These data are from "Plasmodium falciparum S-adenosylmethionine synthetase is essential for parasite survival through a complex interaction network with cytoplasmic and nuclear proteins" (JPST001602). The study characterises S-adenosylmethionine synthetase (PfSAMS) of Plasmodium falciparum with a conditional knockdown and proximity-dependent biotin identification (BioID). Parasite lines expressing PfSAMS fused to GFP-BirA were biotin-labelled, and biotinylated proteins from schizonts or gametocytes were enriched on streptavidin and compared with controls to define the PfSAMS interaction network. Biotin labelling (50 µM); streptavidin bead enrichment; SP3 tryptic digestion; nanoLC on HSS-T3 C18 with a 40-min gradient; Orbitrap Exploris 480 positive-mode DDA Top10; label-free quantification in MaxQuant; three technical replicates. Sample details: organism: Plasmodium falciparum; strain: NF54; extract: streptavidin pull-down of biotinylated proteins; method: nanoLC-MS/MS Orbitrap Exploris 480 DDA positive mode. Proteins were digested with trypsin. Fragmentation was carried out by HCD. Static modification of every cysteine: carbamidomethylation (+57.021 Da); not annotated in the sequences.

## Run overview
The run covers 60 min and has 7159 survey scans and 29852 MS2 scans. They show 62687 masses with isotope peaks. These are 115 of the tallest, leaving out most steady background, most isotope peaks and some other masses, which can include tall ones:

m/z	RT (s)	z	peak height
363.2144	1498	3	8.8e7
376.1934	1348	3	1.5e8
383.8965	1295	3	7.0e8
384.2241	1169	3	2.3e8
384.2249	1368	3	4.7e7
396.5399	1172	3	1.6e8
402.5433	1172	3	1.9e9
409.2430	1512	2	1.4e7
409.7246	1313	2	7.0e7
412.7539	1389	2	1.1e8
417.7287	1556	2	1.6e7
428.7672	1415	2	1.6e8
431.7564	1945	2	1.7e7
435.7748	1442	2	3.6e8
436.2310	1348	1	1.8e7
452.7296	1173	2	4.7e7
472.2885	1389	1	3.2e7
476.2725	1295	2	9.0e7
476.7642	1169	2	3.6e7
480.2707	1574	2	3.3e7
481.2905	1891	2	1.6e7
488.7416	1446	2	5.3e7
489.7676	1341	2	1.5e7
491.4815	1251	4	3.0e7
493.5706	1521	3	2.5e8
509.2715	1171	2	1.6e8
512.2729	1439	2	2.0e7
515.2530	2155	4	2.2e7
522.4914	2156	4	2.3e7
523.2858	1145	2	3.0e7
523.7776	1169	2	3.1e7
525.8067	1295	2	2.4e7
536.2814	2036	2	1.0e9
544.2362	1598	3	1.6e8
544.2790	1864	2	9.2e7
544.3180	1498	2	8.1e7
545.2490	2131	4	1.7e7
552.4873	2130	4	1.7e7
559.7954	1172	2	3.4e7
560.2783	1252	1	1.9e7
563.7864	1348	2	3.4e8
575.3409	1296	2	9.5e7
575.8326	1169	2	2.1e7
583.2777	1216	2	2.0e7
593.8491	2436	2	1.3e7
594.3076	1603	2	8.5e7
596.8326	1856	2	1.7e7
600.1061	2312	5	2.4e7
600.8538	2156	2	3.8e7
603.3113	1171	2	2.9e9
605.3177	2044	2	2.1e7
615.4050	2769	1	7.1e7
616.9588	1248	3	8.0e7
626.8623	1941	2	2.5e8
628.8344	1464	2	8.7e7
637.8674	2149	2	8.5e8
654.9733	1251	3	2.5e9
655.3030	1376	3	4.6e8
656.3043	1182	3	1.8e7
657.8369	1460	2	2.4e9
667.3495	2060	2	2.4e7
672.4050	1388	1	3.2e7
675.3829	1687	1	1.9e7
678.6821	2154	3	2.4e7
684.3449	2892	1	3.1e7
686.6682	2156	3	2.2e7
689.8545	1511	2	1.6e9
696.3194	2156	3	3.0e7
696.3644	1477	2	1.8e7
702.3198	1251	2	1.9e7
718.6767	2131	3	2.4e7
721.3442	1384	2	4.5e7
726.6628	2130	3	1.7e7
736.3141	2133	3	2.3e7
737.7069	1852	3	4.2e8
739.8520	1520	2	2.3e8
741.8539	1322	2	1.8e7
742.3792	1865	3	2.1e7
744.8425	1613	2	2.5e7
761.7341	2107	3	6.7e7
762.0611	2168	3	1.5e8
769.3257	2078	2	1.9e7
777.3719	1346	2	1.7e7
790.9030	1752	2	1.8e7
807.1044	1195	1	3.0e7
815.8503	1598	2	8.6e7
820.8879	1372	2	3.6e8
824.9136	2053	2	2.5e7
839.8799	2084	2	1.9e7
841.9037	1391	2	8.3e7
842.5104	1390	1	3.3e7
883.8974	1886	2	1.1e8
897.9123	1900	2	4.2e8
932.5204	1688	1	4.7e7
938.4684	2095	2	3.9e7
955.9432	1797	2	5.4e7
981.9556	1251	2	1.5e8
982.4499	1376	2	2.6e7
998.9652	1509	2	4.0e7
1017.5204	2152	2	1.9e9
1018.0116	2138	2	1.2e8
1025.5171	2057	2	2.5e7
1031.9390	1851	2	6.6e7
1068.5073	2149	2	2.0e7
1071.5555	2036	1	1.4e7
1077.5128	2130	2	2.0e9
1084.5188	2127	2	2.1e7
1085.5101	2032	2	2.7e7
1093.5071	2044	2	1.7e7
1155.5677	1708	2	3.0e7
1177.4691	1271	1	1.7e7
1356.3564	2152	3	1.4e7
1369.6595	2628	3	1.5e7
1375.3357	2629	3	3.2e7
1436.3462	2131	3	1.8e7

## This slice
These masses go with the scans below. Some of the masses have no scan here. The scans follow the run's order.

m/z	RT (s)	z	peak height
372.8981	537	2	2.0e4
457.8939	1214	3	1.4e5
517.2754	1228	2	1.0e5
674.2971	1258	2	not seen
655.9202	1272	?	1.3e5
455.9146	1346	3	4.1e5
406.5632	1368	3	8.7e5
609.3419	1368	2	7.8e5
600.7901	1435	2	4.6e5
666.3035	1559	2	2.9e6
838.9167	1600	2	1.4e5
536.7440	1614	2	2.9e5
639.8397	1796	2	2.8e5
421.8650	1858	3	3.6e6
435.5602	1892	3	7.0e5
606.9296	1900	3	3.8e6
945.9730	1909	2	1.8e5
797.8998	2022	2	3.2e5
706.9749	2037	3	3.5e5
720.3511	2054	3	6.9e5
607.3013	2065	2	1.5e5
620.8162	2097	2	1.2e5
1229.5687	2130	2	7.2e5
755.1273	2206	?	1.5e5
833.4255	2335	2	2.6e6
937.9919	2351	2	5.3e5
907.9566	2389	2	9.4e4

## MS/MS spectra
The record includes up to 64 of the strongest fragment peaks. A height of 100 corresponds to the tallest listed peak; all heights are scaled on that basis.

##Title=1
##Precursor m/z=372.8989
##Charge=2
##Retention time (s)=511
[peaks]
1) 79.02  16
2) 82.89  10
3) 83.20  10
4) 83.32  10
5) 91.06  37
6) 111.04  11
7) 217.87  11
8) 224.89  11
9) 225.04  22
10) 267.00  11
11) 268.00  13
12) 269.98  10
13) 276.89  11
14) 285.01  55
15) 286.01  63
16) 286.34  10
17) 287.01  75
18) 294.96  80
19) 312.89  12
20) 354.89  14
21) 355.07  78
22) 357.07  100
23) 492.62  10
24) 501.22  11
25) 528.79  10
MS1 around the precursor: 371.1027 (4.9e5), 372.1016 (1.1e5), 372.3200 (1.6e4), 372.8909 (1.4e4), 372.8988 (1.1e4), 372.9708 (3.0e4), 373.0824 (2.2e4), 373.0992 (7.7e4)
Peak identities: none
Match: none found

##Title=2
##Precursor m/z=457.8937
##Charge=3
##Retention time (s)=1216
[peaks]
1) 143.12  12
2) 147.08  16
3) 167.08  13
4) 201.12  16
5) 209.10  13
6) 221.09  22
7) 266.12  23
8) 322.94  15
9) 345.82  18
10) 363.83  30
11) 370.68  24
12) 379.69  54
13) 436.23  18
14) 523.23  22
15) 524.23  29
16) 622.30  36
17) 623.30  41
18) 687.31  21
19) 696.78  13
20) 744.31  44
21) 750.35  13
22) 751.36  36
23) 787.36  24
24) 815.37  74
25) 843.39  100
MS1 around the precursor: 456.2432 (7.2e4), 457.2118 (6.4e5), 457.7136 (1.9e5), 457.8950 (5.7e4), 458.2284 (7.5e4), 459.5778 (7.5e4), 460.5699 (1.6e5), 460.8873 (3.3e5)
Peak identities: none
Match: no peptide assigned

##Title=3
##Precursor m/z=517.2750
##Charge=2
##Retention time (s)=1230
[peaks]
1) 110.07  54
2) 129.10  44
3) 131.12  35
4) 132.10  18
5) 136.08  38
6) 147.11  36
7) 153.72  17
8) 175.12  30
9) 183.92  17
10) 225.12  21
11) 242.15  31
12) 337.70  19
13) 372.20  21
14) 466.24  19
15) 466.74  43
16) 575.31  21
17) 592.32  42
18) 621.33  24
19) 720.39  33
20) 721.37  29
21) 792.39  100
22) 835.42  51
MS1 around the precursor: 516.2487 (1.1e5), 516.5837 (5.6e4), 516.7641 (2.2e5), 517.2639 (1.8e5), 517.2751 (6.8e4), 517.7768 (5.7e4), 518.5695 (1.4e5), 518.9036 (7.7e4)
Peak identities: y1 (175.12); y5 (592.32); y6 (721.37); y7 (792.39); b2 (242.15); b2-NH3 (225.12)
Match: LQAEAFQAR (0.85) / another sequence or form (0.15)

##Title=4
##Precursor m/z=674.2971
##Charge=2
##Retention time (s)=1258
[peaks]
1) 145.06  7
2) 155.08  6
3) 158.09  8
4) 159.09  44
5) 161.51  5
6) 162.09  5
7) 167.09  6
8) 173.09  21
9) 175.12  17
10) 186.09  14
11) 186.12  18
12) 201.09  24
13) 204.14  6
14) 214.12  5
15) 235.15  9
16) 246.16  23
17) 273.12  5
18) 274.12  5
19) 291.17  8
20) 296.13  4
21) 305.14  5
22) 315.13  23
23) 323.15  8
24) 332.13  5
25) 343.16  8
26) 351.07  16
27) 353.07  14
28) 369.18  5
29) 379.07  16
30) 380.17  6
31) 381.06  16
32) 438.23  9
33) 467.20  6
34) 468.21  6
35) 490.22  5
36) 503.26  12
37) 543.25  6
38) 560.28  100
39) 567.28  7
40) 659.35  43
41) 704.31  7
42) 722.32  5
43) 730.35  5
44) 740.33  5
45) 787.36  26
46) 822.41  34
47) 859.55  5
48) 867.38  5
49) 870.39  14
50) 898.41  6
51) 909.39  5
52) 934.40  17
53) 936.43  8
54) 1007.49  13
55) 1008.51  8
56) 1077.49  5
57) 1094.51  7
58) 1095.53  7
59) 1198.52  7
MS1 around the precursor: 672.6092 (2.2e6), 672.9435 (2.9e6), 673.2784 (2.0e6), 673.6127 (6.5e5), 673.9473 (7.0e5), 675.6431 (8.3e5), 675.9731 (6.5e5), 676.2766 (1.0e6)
Peak identities: y2 (204.14); y3 (291.17); y4 (438.23); y5 (567.28); y7 (787.36); y8 (934.40); b2 (201.09); b3 (315.13); y2-H2O (186.12); a2 (173.09)
Match: AENVM[Oxidation]GYEFSGK (0.99)

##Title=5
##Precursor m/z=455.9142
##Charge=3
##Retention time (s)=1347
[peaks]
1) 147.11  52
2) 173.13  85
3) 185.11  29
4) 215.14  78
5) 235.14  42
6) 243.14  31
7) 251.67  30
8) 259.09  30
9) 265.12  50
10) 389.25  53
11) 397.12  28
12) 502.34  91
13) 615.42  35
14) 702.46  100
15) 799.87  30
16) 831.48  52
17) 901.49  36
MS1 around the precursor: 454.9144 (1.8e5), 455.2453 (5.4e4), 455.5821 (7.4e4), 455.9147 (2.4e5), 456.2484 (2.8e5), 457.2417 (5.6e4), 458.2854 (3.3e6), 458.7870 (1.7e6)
Peak identities: y1 (147.11); y3 (389.25); y4 (502.34); y4^2+ (251.67); y5 (615.42); y6 (702.46); y7 (831.48); b2 (243.14); a2 (215.14); int EE (259.09)
Match: IEEYESIINKK (0.99)

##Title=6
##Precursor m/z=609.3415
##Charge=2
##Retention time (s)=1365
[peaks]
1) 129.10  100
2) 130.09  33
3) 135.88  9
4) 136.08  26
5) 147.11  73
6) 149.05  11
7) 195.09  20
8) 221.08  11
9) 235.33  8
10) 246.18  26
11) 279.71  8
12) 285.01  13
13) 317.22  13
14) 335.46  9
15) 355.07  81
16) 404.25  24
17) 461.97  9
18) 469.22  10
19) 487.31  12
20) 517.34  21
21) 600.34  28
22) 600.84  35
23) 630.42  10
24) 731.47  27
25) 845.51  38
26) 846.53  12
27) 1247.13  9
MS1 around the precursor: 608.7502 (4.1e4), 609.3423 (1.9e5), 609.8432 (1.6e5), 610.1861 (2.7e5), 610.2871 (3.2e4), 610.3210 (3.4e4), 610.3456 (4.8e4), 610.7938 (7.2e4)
Peak identities: y1 (147.11); y2 (246.18); y3 (317.22); y4 (404.25); y5 (517.34); y6 (630.42); y7 (731.47); y8 (845.51); y9^2+ (487.31); y1-H2O (129.10); y1-NH3 (130.09); prec-H2O^2+ (600.34); prec-NH3^2+ (600.84)
Match: EDKNTILSAVK (0.99)

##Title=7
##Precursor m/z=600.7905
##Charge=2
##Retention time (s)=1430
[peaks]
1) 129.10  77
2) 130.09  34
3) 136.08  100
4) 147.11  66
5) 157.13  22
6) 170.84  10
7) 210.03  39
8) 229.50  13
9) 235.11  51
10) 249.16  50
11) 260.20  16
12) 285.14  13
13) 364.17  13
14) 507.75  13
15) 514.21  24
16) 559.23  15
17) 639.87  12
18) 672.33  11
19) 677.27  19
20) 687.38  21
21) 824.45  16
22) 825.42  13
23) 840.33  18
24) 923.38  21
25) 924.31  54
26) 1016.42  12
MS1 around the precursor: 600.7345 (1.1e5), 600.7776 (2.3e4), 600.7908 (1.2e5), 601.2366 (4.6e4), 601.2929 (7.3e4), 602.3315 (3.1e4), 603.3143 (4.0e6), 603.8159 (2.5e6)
Peak identities: y1 (147.11); y2 (260.20); y5 (687.38); b4 (514.21); b5 (677.27); b6 (840.33); y1-H2O (129.10); y1-NH3 (130.09); b7-H2O (923.38); a2 (235.11); imm(Y) (136.08)
Match: DFNHYYTLK (0.99)

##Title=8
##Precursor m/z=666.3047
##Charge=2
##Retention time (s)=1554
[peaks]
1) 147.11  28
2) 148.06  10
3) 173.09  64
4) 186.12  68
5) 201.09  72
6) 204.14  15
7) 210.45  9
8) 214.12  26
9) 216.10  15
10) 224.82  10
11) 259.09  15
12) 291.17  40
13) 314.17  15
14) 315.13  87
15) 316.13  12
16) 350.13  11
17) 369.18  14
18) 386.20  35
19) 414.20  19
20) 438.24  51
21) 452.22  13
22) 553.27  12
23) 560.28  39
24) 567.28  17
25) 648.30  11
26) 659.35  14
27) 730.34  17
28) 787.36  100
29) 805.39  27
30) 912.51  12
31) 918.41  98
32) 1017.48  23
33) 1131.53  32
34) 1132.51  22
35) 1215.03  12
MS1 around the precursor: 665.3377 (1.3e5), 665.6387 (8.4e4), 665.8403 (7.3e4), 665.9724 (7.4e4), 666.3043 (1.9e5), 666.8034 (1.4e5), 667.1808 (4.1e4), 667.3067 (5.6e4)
Relative to scan 4, the neutral mass is about 15.98 Da lighter. The peaks in common include scan 4's b2, b3, y2, y3, y4, y5 and y7. Shifted by that mass: that scan's y8 to 918.41.
Peak identities: y1 (147.11); y2 (204.14); y3 (291.17); y4 (438.24); y5 (567.28); y6 (730.34); y7 (787.36); y8 (918.41); y10 (1131.53); b2 (201.09); b3 (315.13); b4 (414.20); y2-H2O (186.12); a2 (173.09); a4 (386.20); int NV (214.12); int GYE (350.13)
Match: AENVMGYEFSGK (0.99)

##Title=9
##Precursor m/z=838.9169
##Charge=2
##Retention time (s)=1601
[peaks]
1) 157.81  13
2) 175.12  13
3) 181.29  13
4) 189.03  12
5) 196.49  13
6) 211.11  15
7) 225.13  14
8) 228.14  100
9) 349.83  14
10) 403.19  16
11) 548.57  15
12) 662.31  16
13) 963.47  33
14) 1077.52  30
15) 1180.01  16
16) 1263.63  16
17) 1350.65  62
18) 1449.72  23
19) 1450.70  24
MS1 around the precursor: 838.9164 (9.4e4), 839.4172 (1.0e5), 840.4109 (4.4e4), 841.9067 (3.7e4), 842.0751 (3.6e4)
Peak identities: y1 (175.12); y5 (662.31); y8 (963.47); y9 (1077.52); y11 (1350.65); y12 (1449.72); b2 (228.14); b2-NH3 (211.11)
Match: VQVSWNSTITQEER (0.90)

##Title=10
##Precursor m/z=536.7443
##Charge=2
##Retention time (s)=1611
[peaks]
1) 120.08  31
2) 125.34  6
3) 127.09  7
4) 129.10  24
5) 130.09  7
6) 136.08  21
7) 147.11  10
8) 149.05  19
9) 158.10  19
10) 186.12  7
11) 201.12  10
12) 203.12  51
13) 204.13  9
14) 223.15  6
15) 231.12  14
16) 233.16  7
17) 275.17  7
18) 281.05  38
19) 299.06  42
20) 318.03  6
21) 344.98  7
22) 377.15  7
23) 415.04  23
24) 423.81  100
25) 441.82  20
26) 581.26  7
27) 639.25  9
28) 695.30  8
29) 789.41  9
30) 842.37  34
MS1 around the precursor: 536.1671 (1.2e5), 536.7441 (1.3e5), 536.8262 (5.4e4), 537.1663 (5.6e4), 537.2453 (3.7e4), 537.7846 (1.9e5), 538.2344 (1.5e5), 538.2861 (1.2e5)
Peak identities: y1 (147.11); y2 (204.13); y5 (581.26); y6 (695.30); y7 (842.37); b2 (231.12); y1-H2O (129.10); y1-NH3 (130.09); a2 (203.12); int FND (377.15); imm(F) (120.08)
Match: MVFNDFDGK (0.99)

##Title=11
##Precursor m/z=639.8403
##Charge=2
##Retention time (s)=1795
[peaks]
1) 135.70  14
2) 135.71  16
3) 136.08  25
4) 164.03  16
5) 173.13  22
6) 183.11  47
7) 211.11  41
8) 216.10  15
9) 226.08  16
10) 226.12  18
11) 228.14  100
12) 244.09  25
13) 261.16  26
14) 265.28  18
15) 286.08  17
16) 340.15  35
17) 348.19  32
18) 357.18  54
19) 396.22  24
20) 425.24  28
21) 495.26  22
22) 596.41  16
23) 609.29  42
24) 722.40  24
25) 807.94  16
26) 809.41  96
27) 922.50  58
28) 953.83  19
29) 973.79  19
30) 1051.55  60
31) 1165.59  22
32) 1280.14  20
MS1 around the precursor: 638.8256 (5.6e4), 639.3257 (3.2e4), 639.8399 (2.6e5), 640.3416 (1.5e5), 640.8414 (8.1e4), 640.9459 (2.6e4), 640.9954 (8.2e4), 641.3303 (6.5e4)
Peak identities: y2 (261.16); y3 (348.19); y4 (495.26); y5 (609.29); y7 (809.41); y8 (922.50); y9 (1051.55); y10 (1165.59); b2 (228.14); b3 (357.18); b2-NH3 (211.11); b3-NH3 (340.15); int NE-CO (216.10); int NE (244.09)
Match: LNELSLNFSNK (0.99)

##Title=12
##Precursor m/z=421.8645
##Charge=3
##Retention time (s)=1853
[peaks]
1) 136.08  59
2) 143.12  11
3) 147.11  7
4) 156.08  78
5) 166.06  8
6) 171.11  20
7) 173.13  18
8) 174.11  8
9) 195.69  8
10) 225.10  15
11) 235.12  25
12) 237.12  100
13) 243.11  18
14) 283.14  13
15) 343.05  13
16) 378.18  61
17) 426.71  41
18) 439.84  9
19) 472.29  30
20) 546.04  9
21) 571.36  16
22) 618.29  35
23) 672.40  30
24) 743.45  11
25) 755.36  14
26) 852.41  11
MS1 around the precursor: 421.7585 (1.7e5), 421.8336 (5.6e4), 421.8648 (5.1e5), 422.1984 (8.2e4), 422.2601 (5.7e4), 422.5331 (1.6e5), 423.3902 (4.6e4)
Peak identities: none
Match: unassigned

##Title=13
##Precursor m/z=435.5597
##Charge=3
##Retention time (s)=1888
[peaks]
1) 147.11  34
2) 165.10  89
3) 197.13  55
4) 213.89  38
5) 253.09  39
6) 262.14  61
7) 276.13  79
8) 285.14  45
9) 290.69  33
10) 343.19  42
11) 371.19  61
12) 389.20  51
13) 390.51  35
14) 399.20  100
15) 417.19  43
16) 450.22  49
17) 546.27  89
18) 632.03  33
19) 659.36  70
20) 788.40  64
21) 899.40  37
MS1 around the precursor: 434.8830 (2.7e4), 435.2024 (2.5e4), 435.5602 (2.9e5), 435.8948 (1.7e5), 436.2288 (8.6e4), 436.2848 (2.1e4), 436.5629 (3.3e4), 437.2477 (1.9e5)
Peak identities: y1 (147.11); y2 (262.14); y3 (399.20); y4 (546.27); y5 (659.36); y6 (788.40); b2 (276.13); y7-NH3^2+ (450.22); int HD (253.09); int FH (285.14)
Match: FQIQEIFHDK (0.99)

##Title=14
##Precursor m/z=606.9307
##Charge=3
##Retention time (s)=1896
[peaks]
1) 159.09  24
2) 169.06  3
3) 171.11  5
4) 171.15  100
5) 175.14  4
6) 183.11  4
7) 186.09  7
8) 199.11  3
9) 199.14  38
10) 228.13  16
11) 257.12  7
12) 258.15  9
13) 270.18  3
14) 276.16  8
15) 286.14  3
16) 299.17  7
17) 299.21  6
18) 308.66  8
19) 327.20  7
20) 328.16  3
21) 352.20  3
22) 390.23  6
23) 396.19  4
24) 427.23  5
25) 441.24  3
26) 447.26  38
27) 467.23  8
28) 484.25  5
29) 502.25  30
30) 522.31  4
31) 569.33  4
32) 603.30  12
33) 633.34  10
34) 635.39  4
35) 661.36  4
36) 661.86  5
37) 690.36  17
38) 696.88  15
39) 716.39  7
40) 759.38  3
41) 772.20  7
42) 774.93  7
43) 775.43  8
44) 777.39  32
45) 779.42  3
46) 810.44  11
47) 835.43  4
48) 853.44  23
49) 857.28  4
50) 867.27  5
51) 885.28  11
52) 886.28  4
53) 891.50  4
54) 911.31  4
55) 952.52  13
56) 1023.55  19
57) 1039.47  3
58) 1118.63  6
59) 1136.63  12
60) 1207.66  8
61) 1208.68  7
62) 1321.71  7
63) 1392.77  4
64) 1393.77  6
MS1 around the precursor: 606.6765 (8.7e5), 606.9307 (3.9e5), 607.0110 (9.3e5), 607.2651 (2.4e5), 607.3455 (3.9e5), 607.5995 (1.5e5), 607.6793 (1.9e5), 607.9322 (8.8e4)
Peak identities: none
Match: unknown

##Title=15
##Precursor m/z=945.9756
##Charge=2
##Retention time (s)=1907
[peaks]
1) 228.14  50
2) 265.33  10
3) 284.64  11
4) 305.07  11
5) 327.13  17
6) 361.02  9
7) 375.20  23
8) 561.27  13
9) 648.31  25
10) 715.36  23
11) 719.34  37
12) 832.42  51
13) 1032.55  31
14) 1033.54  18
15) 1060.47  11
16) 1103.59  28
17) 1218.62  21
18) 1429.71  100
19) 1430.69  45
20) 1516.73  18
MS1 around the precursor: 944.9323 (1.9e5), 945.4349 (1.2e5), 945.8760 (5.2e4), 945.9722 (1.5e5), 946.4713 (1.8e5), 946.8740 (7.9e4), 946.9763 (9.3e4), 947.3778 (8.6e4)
Peak identities: y5 (561.27); y6 (648.31); y7 (719.34); y8 (832.42); y10 (1032.55); y11 (1103.59); y12 (1218.62); y14 (1429.71); y14^2+ (715.36); y15 (1516.73); b2 (228.14); b3 (375.20); int PND (327.13)
Match: LNFSPNDASILASASNNR (0.99)

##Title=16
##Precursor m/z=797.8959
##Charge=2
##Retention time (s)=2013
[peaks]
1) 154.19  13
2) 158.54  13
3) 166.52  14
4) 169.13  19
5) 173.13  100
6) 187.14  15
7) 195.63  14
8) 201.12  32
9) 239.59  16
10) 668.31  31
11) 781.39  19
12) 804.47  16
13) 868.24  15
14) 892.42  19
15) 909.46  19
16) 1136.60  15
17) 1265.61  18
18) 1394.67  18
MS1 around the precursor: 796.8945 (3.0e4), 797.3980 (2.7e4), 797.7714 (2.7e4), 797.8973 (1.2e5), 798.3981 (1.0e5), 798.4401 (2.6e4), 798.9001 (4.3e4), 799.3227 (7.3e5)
Peak identities: y5 (668.31); y6 (781.39); y7 (909.46); y9 (1136.60); y10 (1265.61); y11 (1394.67); b2 (201.12); y7-NH3 (892.42); a2 (173.13)
Match: TVEENLQLFENMK (0.99)

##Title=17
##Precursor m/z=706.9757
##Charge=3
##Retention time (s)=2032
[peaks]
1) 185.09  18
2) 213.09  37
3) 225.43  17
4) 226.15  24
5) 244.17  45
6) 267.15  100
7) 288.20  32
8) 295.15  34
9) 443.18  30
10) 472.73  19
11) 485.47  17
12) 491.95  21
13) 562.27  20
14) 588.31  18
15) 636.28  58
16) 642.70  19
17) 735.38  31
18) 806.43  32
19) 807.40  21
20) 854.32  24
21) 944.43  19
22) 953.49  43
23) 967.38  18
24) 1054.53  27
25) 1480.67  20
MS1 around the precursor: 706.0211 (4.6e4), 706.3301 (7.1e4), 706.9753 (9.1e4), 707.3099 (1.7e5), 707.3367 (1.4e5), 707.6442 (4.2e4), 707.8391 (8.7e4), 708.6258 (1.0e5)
Peak identities: none
Match: no peptide assigned

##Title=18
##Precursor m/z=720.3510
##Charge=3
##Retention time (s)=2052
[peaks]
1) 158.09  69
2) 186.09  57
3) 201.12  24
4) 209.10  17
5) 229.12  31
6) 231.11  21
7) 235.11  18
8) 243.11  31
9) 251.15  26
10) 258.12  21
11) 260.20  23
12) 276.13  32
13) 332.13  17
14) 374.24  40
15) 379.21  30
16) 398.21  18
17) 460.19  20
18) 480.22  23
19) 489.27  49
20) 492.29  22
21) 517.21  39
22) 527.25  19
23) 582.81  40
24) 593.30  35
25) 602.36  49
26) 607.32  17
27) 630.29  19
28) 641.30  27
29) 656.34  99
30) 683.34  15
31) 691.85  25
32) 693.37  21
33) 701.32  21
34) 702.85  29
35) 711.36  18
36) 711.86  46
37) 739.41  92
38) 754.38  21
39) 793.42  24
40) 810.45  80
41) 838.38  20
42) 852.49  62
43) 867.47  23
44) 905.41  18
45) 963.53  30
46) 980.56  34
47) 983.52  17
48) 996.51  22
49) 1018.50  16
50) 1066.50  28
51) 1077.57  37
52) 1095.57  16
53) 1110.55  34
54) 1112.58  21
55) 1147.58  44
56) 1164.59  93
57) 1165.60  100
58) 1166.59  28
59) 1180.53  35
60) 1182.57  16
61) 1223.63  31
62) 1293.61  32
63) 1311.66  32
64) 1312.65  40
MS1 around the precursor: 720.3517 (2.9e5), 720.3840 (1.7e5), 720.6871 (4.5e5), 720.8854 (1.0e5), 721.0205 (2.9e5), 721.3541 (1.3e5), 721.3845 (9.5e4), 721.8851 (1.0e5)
Peak identities: y3 (398.21); y5 (641.30); y6 (754.38); y7 (867.47); y8 (996.51); y9 (1110.55); y10 (1223.63); b2 (186.09); b3 (243.11); a2 (158.09)
Match: NAGYNTTDVLNELINEHNK (0.99)

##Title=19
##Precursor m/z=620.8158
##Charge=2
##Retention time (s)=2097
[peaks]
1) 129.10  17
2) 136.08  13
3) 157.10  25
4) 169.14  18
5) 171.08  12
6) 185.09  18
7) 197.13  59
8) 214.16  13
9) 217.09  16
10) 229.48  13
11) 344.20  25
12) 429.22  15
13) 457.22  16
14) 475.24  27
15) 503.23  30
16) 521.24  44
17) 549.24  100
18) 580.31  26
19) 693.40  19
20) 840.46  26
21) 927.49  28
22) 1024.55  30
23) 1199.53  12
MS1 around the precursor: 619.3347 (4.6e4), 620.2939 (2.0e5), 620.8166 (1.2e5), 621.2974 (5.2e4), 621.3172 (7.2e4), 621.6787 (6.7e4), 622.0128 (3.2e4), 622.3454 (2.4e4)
Peak identities: y4 (580.31); y5 (693.40); y6 (840.46); y7 (927.49); y8 (1024.55); b2 (217.09); imm(Y) (136.08)
Match: TDPSFLEYIR (0.99)

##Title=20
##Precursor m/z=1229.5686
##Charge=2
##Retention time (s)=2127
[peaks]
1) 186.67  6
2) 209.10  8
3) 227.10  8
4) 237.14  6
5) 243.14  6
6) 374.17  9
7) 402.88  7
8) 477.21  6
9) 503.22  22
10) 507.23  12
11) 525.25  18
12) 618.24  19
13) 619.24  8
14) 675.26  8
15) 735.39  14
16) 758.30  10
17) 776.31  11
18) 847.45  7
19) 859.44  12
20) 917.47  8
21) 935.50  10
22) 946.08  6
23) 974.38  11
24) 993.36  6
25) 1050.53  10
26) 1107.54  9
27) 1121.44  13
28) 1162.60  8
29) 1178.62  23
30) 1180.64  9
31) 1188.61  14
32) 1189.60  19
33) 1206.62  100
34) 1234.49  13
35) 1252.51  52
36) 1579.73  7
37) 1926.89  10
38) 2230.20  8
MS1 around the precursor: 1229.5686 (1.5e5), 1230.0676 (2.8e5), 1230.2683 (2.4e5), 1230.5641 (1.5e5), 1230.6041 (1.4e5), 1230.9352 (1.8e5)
Peak identities: y11 (1252.51); b2 (209.10); b5 (525.25); b7 (735.39); b9 (935.50); b10 (1050.53); b11 (1107.54); b12 (1206.62); y2-H2O (243.14); b5-H2O (507.23); b12-H2O (1188.61); b12-NH3 (1189.60); a12 (1178.62); int PEF (374.17); int PEFE (503.22); int PEFED (618.24); int PEFEDG (675.26)
Match: HATNTPISIDGVPEFEDGTSEEL (0.90)

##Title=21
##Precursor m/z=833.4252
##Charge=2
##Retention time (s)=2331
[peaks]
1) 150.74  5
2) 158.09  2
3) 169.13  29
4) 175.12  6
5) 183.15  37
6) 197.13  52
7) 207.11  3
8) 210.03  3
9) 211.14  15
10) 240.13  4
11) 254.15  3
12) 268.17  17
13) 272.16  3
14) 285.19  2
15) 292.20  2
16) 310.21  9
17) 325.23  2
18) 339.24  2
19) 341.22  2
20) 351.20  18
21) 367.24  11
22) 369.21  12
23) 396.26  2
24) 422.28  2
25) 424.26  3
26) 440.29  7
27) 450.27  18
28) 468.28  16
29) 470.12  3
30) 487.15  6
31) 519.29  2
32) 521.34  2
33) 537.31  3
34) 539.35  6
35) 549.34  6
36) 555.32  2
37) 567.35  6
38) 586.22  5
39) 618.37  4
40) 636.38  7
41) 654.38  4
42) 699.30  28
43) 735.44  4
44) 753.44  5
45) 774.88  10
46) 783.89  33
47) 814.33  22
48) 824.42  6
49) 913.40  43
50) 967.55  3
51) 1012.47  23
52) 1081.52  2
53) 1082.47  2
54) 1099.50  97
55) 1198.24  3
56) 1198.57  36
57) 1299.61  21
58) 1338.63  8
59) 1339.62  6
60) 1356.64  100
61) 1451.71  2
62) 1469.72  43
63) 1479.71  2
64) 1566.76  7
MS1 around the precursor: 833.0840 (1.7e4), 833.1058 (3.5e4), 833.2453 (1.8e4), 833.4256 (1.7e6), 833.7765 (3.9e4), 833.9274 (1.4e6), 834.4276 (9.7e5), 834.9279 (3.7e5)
Peak identities: none
Match: no confident match

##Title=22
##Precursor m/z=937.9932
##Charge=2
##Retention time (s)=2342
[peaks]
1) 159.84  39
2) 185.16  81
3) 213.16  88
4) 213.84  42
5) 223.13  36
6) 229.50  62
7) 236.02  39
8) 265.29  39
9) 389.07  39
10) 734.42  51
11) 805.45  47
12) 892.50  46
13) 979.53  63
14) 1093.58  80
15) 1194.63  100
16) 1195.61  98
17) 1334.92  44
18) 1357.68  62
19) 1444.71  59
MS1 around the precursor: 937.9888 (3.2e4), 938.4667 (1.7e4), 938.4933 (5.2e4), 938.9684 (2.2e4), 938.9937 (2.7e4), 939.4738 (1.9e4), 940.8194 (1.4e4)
Peak identities: y6 (734.42); y7 (805.45); y8 (892.50); y9 (979.53); y10 (1093.58); y11 (1194.63); y12 (1357.68); y13 (1444.71); b2 (213.16); a2 (185.16)
Match: VIFASYTNSSALDFIAR (0.99)

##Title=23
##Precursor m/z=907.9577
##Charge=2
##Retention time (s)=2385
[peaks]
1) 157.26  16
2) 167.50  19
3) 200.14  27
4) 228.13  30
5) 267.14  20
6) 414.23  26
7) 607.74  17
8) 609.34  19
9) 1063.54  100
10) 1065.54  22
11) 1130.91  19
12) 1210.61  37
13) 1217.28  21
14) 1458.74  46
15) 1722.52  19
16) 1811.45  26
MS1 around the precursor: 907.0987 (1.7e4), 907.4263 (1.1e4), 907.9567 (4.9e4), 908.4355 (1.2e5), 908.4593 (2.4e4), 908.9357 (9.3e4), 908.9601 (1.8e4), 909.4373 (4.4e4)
Peak identities: y5 (609.34); y9 (1063.54); y10 (1210.61); y12 (1458.74); b2 (228.13); a2 (200.14)
Match: NLETFFPVEESLYAR (0.90)

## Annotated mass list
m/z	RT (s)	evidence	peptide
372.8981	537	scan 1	no label
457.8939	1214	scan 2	no label
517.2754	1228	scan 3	LQAEAFQAR
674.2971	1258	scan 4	AENVM[Oxidation]GYEFSGK
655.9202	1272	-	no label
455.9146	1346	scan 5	IEEYESIINKK
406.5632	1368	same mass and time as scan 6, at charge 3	EDKNTILSAVK
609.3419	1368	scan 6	EDKNTILSAVK
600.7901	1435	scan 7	DFNHYYTLK
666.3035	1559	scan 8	AENVMGYEFSGK
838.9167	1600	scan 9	VQVSWNSTITQEER
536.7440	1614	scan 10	MVFNDFDGK
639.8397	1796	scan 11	LNELSLNFSNK
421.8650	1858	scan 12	no label
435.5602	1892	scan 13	FQIQEIFHDK
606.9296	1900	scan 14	no label
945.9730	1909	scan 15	LNFSPNDASILASASNNR
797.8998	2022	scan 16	TVEENLQLFENMK
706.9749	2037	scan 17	no label
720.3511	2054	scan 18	NAGYNTTDVLNELINEHNK
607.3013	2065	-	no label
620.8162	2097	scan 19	TDPSFLEYIR
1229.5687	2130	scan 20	HATNTPISIDGVPEFEDGTSEEL
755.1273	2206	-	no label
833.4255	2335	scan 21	no label
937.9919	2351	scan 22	VIFASYTNSSALDFIAR
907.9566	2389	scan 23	NLETFFPVEESLYAR